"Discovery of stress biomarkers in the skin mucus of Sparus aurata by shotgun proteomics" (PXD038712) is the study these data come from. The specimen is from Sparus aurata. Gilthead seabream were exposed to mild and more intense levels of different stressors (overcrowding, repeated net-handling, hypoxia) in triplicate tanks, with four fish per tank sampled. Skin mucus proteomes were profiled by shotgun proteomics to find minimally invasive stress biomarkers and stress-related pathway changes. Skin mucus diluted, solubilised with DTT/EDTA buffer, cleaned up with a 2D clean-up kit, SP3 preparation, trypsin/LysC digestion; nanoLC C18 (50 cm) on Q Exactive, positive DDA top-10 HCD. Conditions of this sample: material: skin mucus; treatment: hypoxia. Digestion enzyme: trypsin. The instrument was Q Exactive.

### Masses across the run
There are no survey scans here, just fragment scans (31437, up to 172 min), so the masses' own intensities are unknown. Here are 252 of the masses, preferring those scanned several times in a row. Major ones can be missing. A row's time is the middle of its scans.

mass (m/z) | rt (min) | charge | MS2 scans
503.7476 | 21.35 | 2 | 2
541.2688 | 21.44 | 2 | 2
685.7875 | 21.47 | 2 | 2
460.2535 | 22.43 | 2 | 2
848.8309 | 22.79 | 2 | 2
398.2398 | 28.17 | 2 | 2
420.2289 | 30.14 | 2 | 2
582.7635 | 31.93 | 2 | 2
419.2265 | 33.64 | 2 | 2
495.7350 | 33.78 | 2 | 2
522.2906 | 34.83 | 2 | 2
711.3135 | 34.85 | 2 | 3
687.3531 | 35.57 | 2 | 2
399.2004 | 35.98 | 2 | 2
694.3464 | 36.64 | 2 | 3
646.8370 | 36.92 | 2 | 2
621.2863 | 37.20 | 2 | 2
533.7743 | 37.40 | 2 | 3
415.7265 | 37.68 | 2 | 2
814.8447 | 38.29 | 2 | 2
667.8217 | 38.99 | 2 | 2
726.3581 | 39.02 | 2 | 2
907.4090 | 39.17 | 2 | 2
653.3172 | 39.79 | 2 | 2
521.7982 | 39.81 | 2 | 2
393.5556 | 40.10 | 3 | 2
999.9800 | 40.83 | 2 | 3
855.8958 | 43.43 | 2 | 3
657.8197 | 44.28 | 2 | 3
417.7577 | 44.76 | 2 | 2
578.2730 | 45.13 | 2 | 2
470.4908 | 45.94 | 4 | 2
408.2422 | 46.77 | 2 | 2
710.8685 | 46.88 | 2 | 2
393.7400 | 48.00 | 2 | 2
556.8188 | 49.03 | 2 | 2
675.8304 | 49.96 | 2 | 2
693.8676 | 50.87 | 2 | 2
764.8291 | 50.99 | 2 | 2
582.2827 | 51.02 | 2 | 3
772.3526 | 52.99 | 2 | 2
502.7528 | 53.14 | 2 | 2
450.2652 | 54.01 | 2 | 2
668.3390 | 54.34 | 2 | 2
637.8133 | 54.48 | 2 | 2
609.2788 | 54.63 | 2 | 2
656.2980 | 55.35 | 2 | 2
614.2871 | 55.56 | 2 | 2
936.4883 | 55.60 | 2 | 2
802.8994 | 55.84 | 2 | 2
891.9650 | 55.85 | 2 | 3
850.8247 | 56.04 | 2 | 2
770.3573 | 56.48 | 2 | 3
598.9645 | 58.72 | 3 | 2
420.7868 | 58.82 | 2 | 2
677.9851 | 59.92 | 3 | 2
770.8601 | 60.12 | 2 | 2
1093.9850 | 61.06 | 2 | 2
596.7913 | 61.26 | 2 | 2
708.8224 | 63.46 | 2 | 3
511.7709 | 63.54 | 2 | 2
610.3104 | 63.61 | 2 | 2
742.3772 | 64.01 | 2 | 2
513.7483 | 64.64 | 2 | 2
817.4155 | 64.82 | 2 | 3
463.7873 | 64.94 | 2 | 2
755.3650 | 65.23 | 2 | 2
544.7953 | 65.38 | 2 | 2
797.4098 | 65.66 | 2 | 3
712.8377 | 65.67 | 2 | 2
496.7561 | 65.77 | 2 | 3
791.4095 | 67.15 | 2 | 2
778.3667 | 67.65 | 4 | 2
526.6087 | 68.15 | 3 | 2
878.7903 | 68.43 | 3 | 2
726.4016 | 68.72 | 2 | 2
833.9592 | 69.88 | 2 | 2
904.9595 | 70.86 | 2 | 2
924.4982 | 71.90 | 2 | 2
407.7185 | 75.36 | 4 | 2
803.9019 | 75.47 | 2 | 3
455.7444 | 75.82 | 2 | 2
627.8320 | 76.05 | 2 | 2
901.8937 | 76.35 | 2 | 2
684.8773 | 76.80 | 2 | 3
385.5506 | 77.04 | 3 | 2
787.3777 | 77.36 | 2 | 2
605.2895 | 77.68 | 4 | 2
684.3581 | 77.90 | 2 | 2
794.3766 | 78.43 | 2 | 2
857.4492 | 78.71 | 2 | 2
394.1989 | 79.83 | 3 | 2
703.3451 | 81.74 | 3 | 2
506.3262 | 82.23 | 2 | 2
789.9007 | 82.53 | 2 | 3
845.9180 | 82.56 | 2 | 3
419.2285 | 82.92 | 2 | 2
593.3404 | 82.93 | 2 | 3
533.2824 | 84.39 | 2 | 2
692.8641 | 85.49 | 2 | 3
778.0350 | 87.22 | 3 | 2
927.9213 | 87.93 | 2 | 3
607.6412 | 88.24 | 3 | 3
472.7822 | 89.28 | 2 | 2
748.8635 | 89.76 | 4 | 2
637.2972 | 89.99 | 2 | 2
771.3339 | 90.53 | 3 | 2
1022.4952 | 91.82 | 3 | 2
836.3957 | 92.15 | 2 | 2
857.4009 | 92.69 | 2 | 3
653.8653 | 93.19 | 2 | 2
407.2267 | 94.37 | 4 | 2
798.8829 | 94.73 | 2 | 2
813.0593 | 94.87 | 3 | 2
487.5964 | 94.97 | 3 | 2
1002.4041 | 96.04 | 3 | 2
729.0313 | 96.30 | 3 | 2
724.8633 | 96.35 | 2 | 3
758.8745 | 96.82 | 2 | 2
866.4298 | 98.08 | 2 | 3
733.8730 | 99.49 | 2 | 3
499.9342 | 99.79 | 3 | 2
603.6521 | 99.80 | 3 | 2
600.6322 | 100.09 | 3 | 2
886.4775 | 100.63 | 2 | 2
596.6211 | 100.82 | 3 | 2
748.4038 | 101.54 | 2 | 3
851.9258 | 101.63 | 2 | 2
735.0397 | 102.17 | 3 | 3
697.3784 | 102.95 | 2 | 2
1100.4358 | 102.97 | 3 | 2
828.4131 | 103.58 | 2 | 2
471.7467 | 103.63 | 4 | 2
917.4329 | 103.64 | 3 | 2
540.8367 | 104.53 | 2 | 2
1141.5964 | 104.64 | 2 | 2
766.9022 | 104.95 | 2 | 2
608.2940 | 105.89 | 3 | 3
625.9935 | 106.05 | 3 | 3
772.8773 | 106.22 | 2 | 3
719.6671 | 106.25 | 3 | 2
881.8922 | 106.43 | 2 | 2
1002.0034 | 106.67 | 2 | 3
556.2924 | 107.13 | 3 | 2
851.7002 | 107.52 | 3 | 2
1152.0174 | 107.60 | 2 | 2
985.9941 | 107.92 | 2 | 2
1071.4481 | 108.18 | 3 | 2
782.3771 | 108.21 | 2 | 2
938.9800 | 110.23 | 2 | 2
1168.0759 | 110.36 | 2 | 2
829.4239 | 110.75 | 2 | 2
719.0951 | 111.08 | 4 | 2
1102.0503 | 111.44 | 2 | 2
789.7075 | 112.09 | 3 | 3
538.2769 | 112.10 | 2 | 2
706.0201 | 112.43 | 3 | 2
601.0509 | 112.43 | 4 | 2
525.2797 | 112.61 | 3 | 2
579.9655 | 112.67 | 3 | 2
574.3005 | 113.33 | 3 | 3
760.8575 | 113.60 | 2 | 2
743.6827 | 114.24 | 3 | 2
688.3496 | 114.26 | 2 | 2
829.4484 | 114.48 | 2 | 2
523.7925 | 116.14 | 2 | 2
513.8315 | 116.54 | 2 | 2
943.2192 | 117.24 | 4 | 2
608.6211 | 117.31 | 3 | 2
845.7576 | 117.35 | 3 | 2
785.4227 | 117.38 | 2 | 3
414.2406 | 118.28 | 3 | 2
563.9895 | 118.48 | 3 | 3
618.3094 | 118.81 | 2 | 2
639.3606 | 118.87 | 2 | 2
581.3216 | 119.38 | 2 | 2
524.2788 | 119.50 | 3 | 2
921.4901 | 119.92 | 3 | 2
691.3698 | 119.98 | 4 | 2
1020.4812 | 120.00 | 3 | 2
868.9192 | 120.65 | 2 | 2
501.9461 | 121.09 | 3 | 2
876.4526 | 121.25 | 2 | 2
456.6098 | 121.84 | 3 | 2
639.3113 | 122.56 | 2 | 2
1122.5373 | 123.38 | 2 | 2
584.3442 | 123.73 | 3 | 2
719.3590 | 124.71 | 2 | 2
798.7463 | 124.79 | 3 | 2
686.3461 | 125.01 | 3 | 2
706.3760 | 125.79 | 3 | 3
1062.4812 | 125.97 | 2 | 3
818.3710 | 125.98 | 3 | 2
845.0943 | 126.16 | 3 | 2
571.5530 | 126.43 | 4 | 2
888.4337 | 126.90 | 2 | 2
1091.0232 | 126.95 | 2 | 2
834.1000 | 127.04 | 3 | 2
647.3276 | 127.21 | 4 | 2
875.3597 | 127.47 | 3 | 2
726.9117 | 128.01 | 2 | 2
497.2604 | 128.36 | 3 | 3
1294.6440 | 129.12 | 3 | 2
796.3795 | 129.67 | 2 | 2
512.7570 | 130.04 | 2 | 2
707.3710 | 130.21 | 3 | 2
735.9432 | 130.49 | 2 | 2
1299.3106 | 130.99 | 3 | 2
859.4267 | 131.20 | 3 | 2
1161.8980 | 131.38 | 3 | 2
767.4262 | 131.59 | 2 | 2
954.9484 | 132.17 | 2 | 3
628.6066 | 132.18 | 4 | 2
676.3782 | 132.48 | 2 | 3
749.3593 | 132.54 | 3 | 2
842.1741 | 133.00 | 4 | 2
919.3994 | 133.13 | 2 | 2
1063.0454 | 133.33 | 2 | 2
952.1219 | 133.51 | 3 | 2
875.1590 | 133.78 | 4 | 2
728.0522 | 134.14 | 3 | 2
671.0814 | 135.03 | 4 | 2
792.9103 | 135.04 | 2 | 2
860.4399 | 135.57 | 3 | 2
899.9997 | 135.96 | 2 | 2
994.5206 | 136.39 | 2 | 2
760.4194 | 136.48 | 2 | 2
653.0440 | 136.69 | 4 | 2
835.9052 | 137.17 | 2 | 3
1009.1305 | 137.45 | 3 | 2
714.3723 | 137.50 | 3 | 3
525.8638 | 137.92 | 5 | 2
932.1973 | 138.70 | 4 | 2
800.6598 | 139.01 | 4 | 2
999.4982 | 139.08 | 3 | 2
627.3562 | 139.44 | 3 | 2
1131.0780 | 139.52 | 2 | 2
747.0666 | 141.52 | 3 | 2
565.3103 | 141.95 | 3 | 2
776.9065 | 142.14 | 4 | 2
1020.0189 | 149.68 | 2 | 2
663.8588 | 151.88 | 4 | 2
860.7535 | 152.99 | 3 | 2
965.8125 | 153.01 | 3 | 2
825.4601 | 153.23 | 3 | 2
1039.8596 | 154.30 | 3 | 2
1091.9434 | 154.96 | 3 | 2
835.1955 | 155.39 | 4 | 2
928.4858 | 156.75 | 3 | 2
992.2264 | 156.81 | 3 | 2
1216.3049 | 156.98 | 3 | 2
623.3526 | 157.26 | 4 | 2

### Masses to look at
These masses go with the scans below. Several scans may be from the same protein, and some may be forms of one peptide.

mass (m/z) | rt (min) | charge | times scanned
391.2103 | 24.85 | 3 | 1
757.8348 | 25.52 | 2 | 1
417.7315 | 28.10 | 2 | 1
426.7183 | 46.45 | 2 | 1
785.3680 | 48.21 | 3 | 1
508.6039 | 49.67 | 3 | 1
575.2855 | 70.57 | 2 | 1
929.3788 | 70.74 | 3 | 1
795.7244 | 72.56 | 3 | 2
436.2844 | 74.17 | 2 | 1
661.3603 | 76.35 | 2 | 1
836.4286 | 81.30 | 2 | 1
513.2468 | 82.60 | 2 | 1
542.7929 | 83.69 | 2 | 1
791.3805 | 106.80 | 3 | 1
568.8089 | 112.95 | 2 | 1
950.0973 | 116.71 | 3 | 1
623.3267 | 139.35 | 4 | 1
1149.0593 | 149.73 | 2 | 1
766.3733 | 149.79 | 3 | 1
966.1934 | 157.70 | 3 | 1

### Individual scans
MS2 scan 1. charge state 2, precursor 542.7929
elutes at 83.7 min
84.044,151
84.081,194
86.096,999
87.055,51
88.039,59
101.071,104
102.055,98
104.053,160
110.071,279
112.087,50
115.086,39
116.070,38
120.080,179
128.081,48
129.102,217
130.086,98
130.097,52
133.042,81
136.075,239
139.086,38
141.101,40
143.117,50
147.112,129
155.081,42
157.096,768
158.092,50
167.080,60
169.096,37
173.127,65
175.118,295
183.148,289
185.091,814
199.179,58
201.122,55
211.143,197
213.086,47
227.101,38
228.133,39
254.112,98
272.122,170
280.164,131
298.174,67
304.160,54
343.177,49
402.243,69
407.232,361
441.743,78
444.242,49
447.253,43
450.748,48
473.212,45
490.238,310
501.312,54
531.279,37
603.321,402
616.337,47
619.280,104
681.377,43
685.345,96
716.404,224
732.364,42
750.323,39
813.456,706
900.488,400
Sequence: SPSPLIWER
Match confidence: secure, 99%
What each peak is:
mz,ion
175.118,y1
304.160,y2
490.238,y3
603.321,y4
716.404,y5
813.456,y6
407.232,y6++
900.488,y7
450.748,y7++
185.091,b2
272.122,b3
158.092,y1-NH3
473.212,y3-NH3
441.743,y7-H2O++
167.080,b2-H2O
254.112,b3-H2O
157.096,a2
183.148,int. PL-CO
211.143,int. PL
280.164,int. SPL-H2O
298.174,int. SPL
84.044,immonium E-H2O
86.096,immonium L/I
102.055,immonium E
112.087,immonium R-NH3

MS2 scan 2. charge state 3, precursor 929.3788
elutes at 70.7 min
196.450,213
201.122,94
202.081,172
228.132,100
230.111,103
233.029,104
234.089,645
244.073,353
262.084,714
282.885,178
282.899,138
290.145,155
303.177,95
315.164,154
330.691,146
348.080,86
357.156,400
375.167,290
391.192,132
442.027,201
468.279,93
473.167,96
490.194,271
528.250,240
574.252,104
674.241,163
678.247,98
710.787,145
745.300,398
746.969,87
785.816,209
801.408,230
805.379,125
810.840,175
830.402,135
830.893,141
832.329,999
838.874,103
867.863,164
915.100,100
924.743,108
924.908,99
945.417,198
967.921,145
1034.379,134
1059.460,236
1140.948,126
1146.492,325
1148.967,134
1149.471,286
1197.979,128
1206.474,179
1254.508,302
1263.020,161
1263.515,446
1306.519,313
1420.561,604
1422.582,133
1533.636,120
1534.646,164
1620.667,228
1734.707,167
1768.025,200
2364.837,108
Sequence: C(cam)TLDSDC(cam)SLNSLNC(cam)SNISGC(cam)HTDR
Match confidence: secure, 99%
What each peak is:
mz,ion
290.145,y2
391.192,y3
528.250,y4
745.300,y6
832.329,y7
945.417,y8
1059.460,y9
1146.492,y10
1306.519,y11
1420.561,y12
710.787,y12++
1533.636,y13
1620.667,y14
810.840,y14++
1734.707,y15
867.863,y15++
967.921,y17++
1148.967,y20++
1206.474,y21++
1263.020,y22++
262.084,b2
375.167,b3
490.194,b4
1254.508,y22-NH3++
244.073,b2-H2O
357.156,b3-H2O
674.241,b6-H2O
1034.379,b9-H2O
234.089,a2
201.122,int. SL
202.081,int. NS
228.132,int. LN
315.164,int. SLN
1149.471,y20++ M+1
1263.515,y22++ M+1
1534.646,y13 M+1

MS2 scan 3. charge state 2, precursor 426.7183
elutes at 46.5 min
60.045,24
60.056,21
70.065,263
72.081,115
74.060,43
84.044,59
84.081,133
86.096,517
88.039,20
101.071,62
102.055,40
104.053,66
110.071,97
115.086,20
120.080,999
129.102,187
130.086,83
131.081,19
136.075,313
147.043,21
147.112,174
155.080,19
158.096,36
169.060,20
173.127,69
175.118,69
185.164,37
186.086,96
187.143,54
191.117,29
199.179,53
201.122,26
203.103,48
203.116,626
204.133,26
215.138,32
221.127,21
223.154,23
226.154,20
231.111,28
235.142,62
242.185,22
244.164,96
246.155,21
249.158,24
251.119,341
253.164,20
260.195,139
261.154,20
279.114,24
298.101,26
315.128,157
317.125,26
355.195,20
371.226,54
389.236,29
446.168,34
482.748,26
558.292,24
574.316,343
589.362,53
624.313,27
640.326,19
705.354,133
Sequence: FMGQELK
Match confidence: secure, 99%
What each peak is:
mz,ion
147.112,y1
260.195,y2
389.236,y3
574.316,y5
705.354,y6
279.114,b2
129.102,y1-H2O
130.086,y1-NH3
242.185,y2-H2O
371.226,y3-H2O
251.119,a2
186.086,int. GQ
315.128,int. GQE
317.125,int. MGQ
446.168,int. MGQE
84.044,immonium E-H2O
84.081,immonium K-NH3
86.096,immonium L/I
101.071,immonium Q
102.055,immonium E
104.053,immonium M
120.080,immonium F

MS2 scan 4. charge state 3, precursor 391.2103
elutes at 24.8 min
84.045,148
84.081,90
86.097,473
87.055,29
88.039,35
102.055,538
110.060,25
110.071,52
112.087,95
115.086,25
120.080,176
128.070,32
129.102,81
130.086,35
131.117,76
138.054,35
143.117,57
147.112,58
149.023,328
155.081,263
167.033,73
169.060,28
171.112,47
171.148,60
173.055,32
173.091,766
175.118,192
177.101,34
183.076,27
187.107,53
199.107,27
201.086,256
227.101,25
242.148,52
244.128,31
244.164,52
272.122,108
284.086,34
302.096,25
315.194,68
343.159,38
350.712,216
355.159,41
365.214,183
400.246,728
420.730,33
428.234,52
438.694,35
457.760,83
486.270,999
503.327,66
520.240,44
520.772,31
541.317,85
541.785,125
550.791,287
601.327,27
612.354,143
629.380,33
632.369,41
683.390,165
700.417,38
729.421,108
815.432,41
Sequence: AEGDVAALNRR
Match confidence: secure, 99%
What each peak is:
mz,ion
175.118,y1
629.380,y5
315.194,y5++
700.417,y6
350.712,y6++
400.246,y7++
457.760,y8++
486.270,y9++
550.791,y10++
201.086,b2
428.234,y3-NH3
541.317,y4-NH3
612.354,y5-NH3
683.390,y6-NH3
541.785,y10-H2O++
183.076,b2-H2O
173.091,a2
143.117,int. VA-CO
171.112,int. VA
173.055,int. GD
242.148,int. VAA
272.122,int. GDV
284.086,int. EGD-H2O
302.096,int. EGD
343.159,int. GDVA
84.045,immonium E-H2O
86.097,immonium L/I
87.055,immonium N
88.039,immonium D
102.055,immonium E
112.087,immonium R-NH3

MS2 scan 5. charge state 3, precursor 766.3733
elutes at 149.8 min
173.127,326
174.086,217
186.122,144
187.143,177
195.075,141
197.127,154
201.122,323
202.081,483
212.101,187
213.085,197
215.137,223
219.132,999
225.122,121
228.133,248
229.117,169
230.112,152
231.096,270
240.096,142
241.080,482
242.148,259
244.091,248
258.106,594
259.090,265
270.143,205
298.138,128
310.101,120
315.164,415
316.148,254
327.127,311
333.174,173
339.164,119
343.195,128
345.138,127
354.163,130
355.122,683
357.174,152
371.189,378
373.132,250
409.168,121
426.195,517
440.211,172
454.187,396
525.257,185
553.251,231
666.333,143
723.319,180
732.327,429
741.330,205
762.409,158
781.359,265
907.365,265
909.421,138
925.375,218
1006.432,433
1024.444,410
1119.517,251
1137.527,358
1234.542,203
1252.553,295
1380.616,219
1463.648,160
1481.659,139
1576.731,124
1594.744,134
Sequence: EENVGMHQVLDQTLQELNSL
Match confidence: secure, 99%
What each peak is:
mz,ion
219.132,y2
333.174,y3
259.090,b2
373.132,b3
925.375,b8
1024.444,b9
1137.527,b10
1252.553,b11
1380.616,b12
1481.659,b13
741.330,b13++
1594.744,b14
201.122,y2-H2O
315.164,y3-H2O
316.148,y3-NH3
241.080,b2-H2O
355.122,b3-H2O
454.187,b4-H2O
907.365,b8-H2O
1006.432,b9-H2O
1119.517,b10-H2O
1234.542,b11-H2O
1463.648,b13-H2O
732.327,b13-H2O++
1576.731,b14-H2O
231.096,a2
345.138,a3
174.086,int. NS-CO
187.143,int. TL-CO
197.127,int. TL-H2O
202.081,int. NS
212.101,int. QT-H2O
215.137,int. TL
228.133,int. QV
229.117,int. LD
230.112,int. QT
240.096,int. QE-H2O
242.148,int. LQ
244.091,int. EN
258.106,int. QE
343.195,int. QTL
357.174,int. LDQ
371.189,int. LQE

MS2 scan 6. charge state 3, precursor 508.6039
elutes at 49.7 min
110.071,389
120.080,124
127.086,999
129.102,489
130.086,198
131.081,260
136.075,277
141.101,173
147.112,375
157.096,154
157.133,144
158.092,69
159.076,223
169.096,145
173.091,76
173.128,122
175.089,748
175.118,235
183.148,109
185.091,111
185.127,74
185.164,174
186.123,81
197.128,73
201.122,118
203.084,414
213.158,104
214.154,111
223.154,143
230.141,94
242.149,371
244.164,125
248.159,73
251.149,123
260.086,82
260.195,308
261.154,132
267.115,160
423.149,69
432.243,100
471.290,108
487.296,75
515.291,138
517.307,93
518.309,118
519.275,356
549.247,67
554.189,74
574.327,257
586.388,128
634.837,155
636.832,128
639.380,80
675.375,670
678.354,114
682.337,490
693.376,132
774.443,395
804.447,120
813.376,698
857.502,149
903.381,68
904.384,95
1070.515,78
Sequence: APSPFNRDPAPINK
Match confidence: probable, 90%
What each peak is:
mz,ion
147.112,y1
261.154,y2
131.081,y2++
471.290,y4
639.380,y6
634.837,y11++
678.354,y12++
169.096,b2
129.102,y1-H2O
130.086,y1-NH3
141.101,a2
120.080,immonium F

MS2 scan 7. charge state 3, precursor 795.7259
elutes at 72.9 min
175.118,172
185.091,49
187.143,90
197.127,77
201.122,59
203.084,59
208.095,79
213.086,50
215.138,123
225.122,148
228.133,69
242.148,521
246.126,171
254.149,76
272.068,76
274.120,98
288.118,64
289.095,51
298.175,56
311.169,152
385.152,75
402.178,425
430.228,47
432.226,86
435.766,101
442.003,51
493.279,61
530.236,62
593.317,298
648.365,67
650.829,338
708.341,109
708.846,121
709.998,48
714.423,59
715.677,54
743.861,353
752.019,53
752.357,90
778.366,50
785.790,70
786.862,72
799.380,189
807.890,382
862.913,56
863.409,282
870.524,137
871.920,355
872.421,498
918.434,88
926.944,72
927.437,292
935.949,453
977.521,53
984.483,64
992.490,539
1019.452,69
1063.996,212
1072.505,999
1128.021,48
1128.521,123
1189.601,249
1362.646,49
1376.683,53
Sequence: IQC(cam)LQQQADDAEDRAQVLQR
Match confidence: secure, 99%
What each peak is:
mz,ion
175.118,y1
714.423,y6
870.524,y7
435.766,y7++
493.279,y8++
593.317,y10++
650.829,y11++
708.341,y12++
743.861,y13++
807.890,y14++
871.920,y15++
935.949,y16++
992.490,y17++
1072.505,y18++
242.148,b2
402.178,b3
799.380,y14-NH3++
862.913,y15-H2O++
863.409,y15-NH3++
926.944,y16-H2O++
927.437,y16-NH3++
1063.996,y18-NH3++
1128.021,y19-NH3++
225.122,b2-NH3
385.152,b3-NH3
228.133,int. QV
246.126,int. C(cam)L-CO
274.120,int. C(cam)L
289.095,int. QC(cam)
530.236,int. QC(cam)LQ
708.846,y12++ M+1
872.421,y15++ M+1
1128.521,y19-NH3++ M+1

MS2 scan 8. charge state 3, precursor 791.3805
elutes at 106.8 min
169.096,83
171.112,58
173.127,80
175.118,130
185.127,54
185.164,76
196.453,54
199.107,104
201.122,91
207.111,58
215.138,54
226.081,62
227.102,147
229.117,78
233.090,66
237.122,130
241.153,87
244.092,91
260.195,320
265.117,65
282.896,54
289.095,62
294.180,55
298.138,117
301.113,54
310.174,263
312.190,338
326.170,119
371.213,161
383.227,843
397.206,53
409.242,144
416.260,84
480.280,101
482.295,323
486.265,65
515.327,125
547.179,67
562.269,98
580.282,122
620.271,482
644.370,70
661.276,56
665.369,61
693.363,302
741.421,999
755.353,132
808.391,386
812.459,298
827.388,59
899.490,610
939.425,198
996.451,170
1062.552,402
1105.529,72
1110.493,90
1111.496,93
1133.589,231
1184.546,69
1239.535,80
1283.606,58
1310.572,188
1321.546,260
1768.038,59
Sequence: HGLNSAIDMGNEAYSAPEVLQR
Match confidence: secure, 99%
What each peak is:
mz,ion
175.118,y1
416.260,y3
515.327,y4
644.370,y5
741.421,y6
371.213,y6++
812.459,y7
899.490,y8
1062.552,y9
1133.589,y10
580.282,b6
693.363,b7
808.391,b8
939.425,b9
996.451,b10
1110.493,b11
1239.535,b12
620.271,b12++
1310.572,b13
562.269,b6-H2O
665.369,a7
169.096,int. AP
171.112,int. GL
185.127,int. AI
199.107,int. PE-CO
201.122,int. ID-CO
226.081,int. NE-H2O
227.102,int. PE
229.117,int. ID
244.092,int. NE
298.138,int. APE
301.113,int. GNE
326.170,int. PEV
397.206,int. APEV
1111.496,b11 M+1

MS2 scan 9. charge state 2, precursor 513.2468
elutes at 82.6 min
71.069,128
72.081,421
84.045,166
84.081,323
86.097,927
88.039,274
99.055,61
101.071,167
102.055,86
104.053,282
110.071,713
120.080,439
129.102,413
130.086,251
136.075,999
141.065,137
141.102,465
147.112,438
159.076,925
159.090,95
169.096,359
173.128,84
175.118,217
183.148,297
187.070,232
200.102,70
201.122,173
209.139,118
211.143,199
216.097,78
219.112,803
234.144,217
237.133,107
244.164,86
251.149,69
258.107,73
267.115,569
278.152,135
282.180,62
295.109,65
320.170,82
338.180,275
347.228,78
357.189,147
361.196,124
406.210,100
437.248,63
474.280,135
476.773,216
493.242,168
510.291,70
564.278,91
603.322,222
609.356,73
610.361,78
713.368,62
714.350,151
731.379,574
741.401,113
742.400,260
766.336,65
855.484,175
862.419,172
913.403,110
Sequence: YMQELWR
Match confidence: secure, 99%
What each peak is:
mz,ion
175.118,y1
361.196,y2
474.280,y3
603.322,y4
731.379,y5
862.419,y6
295.109,b2
713.368,y5-H2O
714.350,y5-NH3
357.189,y5-H2O++
267.115,a2
84.045,immonium E-H2O
86.097,immonium L/I
101.071,immonium Q
102.055,immonium E
104.053,immonium M
136.075,immonium Y
159.090,immonium W

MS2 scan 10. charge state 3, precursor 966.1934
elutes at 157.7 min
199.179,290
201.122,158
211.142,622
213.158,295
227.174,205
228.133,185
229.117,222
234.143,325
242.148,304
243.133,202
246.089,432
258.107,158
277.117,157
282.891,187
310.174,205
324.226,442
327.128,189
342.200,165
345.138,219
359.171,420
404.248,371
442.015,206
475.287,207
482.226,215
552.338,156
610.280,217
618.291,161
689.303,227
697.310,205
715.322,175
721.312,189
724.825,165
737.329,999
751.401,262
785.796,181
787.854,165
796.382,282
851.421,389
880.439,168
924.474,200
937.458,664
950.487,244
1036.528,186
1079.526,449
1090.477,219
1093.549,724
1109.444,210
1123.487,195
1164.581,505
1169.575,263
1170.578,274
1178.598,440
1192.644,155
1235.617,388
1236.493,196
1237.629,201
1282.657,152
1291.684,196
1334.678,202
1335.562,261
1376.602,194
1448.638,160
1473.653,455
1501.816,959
Sequence: ESQIQEVINAGLIPILVEVLQQGDYK
Match confidence: secure, 99%
What each peak is:
mz,ion
310.174,y2
482.226,y4
610.280,y5
851.421,y7
950.487,y8
1079.526,y9
1178.598,y10
1291.684,y11
1501.816,y13
345.138,b3
715.322,b6
1169.575,b11
1282.657,b12
721.312,y6-NH3
327.128,b3-H2O
697.310,b6-H2O
796.382,b7-H2O
242.148,int. AGL
324.226,int. LIP
342.200,int. EVI
552.338,int. PILVE
1170.578,b11 M+1

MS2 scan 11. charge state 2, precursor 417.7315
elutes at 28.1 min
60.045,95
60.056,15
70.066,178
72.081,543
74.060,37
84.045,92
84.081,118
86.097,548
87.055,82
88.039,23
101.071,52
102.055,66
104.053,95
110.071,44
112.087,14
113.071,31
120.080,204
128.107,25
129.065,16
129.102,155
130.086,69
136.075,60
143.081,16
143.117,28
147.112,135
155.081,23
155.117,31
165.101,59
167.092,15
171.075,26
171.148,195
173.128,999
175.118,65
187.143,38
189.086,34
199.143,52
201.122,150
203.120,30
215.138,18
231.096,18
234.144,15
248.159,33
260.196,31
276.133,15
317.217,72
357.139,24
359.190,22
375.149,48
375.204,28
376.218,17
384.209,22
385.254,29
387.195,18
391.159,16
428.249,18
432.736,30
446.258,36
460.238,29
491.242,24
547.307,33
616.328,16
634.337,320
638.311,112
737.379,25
Sequence: SLSTEGLK
Match confidence: secure, 99%
What each peak is:
mz,ion
147.112,y1
260.196,y2
317.217,y3
446.258,y4
547.307,y5
634.337,y6
201.122,b2
129.102,y1-H2O
130.086,y1-NH3
428.249,y4-H2O
616.328,y6-H2O
60.045,a1
173.128,a2
171.075,int. ST-H2O
189.086,int. ST
231.096,int. TE
375.149,int. STEG
74.060,immonium T
84.045,immonium E-H2O
84.081,immonium K-NH3
86.097,immonium L/I
102.055,immonium E

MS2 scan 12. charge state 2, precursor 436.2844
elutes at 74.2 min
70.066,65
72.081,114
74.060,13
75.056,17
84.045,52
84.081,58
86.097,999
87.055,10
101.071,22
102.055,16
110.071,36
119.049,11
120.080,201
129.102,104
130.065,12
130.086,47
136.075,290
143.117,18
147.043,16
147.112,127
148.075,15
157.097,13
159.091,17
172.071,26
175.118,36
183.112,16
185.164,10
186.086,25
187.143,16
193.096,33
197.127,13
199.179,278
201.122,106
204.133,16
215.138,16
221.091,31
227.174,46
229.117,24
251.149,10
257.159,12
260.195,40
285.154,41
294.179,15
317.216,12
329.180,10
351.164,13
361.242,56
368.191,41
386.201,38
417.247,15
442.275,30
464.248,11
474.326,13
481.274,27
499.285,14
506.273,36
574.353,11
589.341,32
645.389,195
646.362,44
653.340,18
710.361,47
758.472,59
Sequence: LLGNITLK
Match confidence: secure, 99%
What each peak is:
mz,ion
147.112,y1
260.195,y2
361.242,y3
474.326,y4
645.389,y6
758.472,y7
227.174,b2
129.102,y1-H2O
130.086,y1-NH3
199.179,a2
172.071,int. GN
187.143,int. IT-CO
197.127,int. IT-H2O
215.138,int. IT
285.154,int. LGN
329.180,int. NIT
386.201,int. GNIT
74.060,immonium T
84.081,immonium K-NH3
86.097,immonium L/I
87.055,immonium N

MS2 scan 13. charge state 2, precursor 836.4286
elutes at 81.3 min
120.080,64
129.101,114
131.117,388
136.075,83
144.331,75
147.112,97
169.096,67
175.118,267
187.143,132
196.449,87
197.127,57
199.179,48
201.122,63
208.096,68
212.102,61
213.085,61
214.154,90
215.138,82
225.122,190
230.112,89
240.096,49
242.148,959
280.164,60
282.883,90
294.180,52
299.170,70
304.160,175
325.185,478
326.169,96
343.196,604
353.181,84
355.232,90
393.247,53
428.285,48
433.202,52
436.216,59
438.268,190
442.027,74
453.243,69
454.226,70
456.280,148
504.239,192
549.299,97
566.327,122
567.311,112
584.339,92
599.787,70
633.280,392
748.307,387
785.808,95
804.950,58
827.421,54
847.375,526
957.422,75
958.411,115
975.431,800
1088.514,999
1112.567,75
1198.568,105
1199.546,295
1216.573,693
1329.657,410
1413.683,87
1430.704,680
Sequence: IQTLQLQVDEAEER
Match confidence: secure, 99%
What each peak is:
mz,ion
175.118,y1
304.160,y2
433.202,y3
504.239,y4
633.280,y5
748.307,y6
847.375,y7
975.431,y8
1088.514,y9
1216.573,y10
1329.657,y11
1430.704,y12
242.148,b2
343.196,b3
456.280,b4
584.339,b5
957.422,y8-H2O
958.411,y8-NH3
1198.568,y10-H2O
1199.546,y10-NH3
599.787,y10-H2O++
1413.683,y12-NH3
225.122,b2-NH3
325.185,b3-H2O
326.169,b3-NH3
438.268,b4-H2O
566.327,b5-H2O
567.311,b5-NH3
214.154,a2
428.285,a4
827.421,precursor-H2O++
187.143,int. TL-CO
197.127,int. TL-H2O
212.102,int. QT-H2O
215.138,int. TL
230.112,int. QT
355.232,int. LQL

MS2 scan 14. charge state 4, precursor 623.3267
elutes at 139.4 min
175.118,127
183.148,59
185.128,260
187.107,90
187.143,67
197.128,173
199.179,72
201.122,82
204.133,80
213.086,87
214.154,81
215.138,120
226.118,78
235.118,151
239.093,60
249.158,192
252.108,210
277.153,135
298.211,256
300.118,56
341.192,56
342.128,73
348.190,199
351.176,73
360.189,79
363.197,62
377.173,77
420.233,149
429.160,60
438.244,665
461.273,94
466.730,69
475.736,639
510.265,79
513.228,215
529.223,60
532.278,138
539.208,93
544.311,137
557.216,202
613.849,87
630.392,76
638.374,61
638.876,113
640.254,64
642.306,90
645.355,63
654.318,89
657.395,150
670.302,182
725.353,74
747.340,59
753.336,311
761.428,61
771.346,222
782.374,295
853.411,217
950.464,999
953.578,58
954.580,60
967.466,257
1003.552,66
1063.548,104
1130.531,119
Sequence: SPDEGAITPVYLALLPAGATDPHGK
Match confidence: secure, 99%
What each peak is:
mz,ion
204.133,y2
341.192,y3
438.244,y4
654.318,y6
725.353,y7
782.374,y8
853.411,y9
950.464,y10
475.736,y10++
1063.548,y11
532.278,y11++
645.355,y19+++
300.118,b3
429.160,b4
557.216,b6
670.302,b7
771.346,b8
967.466,b10
1130.531,b11
187.107,y2-NH3
420.233,y4-H2O
466.730,y10-H2O++
539.208,b6-H2O
753.336,b8-H2O
529.223,a6
642.306,a7
185.128,int. AI
187.143,int. IT-CO
197.128,int. PV
213.086,int. PD
215.138,int. IT
226.118,int. PAG
235.118,int. PH
249.158,int. YL-CO
277.153,int. YL
298.211,int. LAL
342.128,int. PDE
348.190,int. YLA
360.189,int. PVY
461.273,int. YLAL
513.228,int. PAGATD
544.311,int. PVYLA
657.395,int. PVYLAL

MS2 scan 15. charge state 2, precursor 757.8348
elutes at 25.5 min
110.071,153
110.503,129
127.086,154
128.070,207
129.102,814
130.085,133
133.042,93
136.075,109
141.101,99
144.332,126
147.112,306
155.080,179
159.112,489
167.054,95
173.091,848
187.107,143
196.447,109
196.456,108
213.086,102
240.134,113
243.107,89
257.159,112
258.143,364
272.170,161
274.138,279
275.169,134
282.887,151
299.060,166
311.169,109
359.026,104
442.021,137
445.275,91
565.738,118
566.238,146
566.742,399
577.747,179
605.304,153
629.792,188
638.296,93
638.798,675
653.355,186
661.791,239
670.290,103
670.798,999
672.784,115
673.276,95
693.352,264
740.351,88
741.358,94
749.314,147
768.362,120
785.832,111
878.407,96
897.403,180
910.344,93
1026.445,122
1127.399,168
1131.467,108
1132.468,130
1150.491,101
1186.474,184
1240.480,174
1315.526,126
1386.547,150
Sequence: KAEC(cam)EEYC(cam)GLQK
Match confidence: secure, 99%
What each peak is:
mz,ion
147.112,y1
275.169,y2
445.275,y4
605.304,y5
768.362,y6
897.403,y7
1026.445,y8
1186.474,y9
1315.526,y10
1386.547,y11
910.344,b7
1127.399,b9
1240.480,b10
129.102,y1-H2O
130.085,y1-NH3
257.159,y2-H2O
258.143,y2-NH3
311.169,b3-H2O
749.314,precursor-NH3++
133.042,immonium C(cam)
136.075,immonium Y

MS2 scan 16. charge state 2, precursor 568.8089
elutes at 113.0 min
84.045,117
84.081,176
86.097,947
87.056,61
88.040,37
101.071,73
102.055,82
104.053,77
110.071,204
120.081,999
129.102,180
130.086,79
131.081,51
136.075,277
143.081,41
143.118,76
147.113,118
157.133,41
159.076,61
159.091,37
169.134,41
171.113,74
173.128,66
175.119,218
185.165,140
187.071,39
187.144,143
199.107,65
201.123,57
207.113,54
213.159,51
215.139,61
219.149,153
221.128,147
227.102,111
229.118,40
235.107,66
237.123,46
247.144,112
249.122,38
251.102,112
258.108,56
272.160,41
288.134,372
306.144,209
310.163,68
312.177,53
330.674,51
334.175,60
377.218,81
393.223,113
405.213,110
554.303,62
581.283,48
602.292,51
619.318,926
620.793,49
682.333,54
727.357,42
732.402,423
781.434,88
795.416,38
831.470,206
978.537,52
Sequence: ASFVLPEFAR
Match confidence: secure, 99%
What each peak is:
mz,ion
175.119,y1
393.223,y3
619.318,y5
310.163,y5++
732.402,y6
831.470,y7
978.537,y8
159.076,b2
306.144,b3
405.213,b4
602.292,y5-NH3
288.134,b3-H2O
131.081,a2
377.218,a4
185.165,int. VL-CO
199.107,int. PE-CO
207.113,int. SF-CO
213.159,int. VL
219.149,int. FV-CO
227.102,int. PE
235.107,int. SF
247.144,int. FV
334.175,int. SFV
84.045,immonium E-H2O
86.097,immonium L/I
102.055,immonium E
120.081,immonium F

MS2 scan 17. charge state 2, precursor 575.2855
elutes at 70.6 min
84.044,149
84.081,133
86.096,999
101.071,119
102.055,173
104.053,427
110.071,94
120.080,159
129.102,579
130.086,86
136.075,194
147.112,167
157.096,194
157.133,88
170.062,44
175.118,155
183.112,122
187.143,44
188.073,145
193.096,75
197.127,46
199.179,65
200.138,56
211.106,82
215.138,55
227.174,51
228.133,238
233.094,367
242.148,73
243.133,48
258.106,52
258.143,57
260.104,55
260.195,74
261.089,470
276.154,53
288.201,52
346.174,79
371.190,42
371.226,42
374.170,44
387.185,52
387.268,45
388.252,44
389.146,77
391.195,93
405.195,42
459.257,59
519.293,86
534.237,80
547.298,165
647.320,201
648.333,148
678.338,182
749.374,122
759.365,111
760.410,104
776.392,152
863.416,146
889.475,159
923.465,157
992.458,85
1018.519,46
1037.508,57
Sequence: MEIQEMQLK
Match confidence: secure, 99%
What each peak is:
mz,ion
147.112,y1
260.195,y2
388.252,y3
519.293,y4
648.333,y5
776.392,y6
889.475,y7
1018.519,y8
261.089,b2
374.170,b3
129.102,y1-H2O
130.086,y1-NH3
371.226,y3-NH3
759.365,y6-NH3
233.094,a2
346.174,a3
215.138,int. EI-CO
242.148,int. IQ
243.133,int. EI
258.106,int. QE
260.104,int. MQ
371.190,int. EIQ
389.146,int. QEM
84.044,immonium E-H2O
84.081,immonium K-NH3
86.096,immonium L/I
101.071,immonium Q
102.055,immonium E
104.053,immonium M

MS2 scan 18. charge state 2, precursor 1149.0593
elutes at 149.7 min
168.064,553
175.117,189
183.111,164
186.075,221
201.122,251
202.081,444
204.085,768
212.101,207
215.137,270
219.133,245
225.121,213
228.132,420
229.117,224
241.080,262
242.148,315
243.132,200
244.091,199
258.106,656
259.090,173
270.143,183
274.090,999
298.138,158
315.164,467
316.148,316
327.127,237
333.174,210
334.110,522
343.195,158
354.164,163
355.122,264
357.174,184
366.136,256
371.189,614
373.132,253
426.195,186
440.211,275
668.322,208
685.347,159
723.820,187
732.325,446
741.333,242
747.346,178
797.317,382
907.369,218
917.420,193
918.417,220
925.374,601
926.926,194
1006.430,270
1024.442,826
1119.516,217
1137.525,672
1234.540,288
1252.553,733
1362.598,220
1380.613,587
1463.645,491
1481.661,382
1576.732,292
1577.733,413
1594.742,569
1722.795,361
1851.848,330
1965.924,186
Same neutral mass as scan 5, at another charge and at about the same time. Shared peaks include that scan's b10, b11, b12, b13, b13++, b14, y2 and y3.
Sequence: EENVGMHQVLDQTLQELNSL
Match confidence: secure, 99%
What each peak is:
mz,ion
219.133,y2
333.174,y3
259.090,b2
373.132,b3
797.317,b7
925.374,b8
1024.442,b9
1137.525,b10
1252.553,b11
1380.613,b12
1481.661,b13
741.333,b13++
1594.742,b14
1722.795,b15
1851.848,b16
201.122,y2-H2O
315.164,y3-H2O
316.148,y3-NH3
685.347,y6-H2O
241.080,b2-H2O
355.122,b3-H2O
907.369,b8-H2O
1006.430,b9-H2O
1119.516,b10-H2O
1234.540,b11-H2O
1362.598,b12-H2O
1463.645,b13-H2O
732.325,b13-H2O++
1576.732,b14-H2O
917.420,b16-H2O++
202.081,int. NS
215.137,int. TL
225.121,int. EL-H2O
228.132,int. QV
229.117,int. LD
242.148,int. LQ
243.132,int. EL
244.091,int. EN
258.106,int. QE
343.195,int. QTL
357.174,int. LDQ
371.189,int. LQE
1577.733,b14-H2O M+1

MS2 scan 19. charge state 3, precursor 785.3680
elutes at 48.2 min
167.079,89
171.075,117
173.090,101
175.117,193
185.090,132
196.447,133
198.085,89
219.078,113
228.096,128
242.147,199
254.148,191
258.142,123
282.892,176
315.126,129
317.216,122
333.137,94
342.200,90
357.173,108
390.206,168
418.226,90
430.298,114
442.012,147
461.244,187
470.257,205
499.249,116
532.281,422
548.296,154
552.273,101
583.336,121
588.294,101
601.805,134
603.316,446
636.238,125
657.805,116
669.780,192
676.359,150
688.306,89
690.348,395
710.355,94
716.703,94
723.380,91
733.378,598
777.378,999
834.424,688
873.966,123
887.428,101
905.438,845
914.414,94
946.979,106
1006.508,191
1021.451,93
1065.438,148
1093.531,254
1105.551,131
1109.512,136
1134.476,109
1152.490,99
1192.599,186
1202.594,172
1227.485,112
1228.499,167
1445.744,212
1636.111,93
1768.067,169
Sequence: STSGLAASSSTSDPSLQSSAAATNR
Match confidence: probable, 90%
What each peak is:
mz,ion
175.117,y1
390.206,y3
461.244,y4
532.281,y5
603.316,y6
690.348,y7
777.378,y8
905.438,y9
1105.551,y11
1202.594,y12
601.805,y12++
333.137,b4
588.294,b7
1152.490,b13
887.428,y9-H2O
171.075,b2-H2O
315.126,b4-H2O
499.249,b6-H2O
1134.476,b13-H2O
167.079,int. PS-H2O
173.090,int. AT
185.090,int. PS
242.147,int. LQ
258.142,int. SGL
Probable second peptide in the scan: ASSGSAM(ox)ATKPGVVSTATGGATGSGVK (3+, m/z 785.06): y6 548.296, y8 676.359, y9 733.378, y10 834.424, y12 1006.508, y14 1192.599, y17 1445.744

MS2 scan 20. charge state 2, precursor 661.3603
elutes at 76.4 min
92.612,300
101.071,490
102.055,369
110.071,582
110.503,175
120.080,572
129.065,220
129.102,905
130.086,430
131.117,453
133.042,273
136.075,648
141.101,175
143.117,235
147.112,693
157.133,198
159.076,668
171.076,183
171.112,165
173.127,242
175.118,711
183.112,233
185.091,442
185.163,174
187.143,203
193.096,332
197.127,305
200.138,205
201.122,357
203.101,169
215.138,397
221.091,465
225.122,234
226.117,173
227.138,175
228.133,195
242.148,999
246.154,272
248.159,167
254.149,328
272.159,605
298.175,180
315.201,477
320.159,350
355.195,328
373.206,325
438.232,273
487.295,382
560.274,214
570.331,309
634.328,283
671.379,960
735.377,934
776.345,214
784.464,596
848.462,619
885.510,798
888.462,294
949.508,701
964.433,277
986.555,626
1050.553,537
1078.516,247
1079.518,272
Sequence: TGLTTLTM(ox)IQAR
Match confidence: secure, 99%
What each peak is:
mz,ion
175.118,y1
246.154,y2
487.295,y4
634.328,y5
735.377,y6
848.462,y7
949.508,y8
1050.553,y9
159.076,b2
272.159,b3
373.206,b4
570.331,y5-CH4SO
671.379,y6-CH4SO
784.464,y7-CH4SO
885.510,y8-CH4SO
986.555,y9-CH4SO
254.149,b3-H2O
355.195,b4-H2O
101.071,immonium Q

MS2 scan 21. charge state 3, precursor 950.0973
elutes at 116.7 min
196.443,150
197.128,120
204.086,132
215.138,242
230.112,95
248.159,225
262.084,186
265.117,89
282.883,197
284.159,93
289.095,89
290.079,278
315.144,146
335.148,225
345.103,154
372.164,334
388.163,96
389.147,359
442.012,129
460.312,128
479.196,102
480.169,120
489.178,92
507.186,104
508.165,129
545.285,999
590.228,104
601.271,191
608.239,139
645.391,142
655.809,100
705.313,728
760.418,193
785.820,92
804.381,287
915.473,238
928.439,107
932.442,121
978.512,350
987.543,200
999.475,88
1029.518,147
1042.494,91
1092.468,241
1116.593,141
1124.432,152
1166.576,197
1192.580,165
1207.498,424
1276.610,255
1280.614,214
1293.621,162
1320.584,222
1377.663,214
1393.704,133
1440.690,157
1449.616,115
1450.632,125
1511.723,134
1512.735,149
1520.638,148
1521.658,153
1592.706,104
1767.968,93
Sequence: NAWQTPTTAANTAAELDC(cam)QVC(cam)PIC(cam)R
Match confidence: secure, 99%
What each peak is:
mz,ion
335.148,y2
545.285,y4
705.313,y5
804.381,y6
932.442,y7
1092.468,y8
1207.498,y9
1320.584,y10
1449.616,y11
1520.638,y12
372.164,b3
601.271,b5
1042.494,b10
388.163,int. C(cam)QV
389.147,int. LDC(cam)

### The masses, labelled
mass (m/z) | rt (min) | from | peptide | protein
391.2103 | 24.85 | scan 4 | AEGDVAALNRR | TPM4
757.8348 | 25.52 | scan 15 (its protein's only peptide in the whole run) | KAEC(cam)EEYC(cam)GLQK | Protein AMBP (A0A671WGZ9) (rests on one peptide)
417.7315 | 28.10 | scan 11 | SLSTEGLK | CBR1
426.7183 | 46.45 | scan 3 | FMGQELK | ncl
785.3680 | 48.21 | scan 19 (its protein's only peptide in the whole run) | STSGLAASSSTSDPSLQSSAAATNR | casc3 (rests on one peptide)
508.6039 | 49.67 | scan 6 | APSPFNRDPAPINK | non-specific serine/threonine protein kinase (A0A671Y3S1)
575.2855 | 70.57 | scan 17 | MEIQEMQLK | TPM4
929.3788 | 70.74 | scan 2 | C(cam)TLDSDC(cam)SLNSLNC(cam)SNISGC(cam)HTDR | ppp4r1l
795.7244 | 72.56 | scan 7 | IQC(cam)LQQQADDAEDRAQVLQR | TPM4
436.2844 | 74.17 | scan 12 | LLGNITLK | non-specific serine/threonine protein kinase (A0A671Y3S1)
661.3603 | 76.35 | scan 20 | TGLTTLTM(ox)IQAR | CBR1
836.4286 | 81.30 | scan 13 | IQTLQLQVDEAEER | a variant or close relative of TPM4
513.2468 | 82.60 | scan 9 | YMQELWR | RPL15
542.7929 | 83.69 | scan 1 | SPSPLIWER | non-specific serine/threonine protein kinase (A0A671Y3S1)
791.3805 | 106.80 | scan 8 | HGLNSAIDMGNEAYSAPEVLQR | non-specific serine/threonine protein kinase (A0A671Y3S1)
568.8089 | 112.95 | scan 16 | ASFVLPEFAR | SRM
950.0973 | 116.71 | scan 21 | NAWQTPTTAANTAAELDC(cam)QVC(cam)PIC(cam)R | ZNF598
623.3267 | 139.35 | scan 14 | SPDEGAITPVYLALLPAGATDPHGK | CBR1
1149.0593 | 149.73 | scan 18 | EENVGMHQVLDQTLQELNSL | a variant or close relative of TPM4
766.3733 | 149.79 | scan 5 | EENVGMHQVLDQTLQELNSL | a variant or close relative of TPM4
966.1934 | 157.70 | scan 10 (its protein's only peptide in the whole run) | ESQIQEVINAGLIPILVEVLQQGDYK | KPNA2 (rests on one peptide)

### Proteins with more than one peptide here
- Scans 1, 6, 8 and 12: 4 peptides of non-specific serine/threonine protein kinase (zmp:0000000881, A0A671Y3S1). These scans cover residues 59-66, 152-173 and 366-388 of its 494 residues.
- Scans 4, 5, 7, 13, 17 and 18: 5 peptides of Tropomyosin 4a (TPM4, A0A671VHR7) or of its close relatives.
- Scans 11, 14 and 20: 3 peptides of carbonyl reductase (NADPH) (CBR1, A0A671WT62). These scans cover residues 47-54, 197-208 and 241-265 of its 275 residues.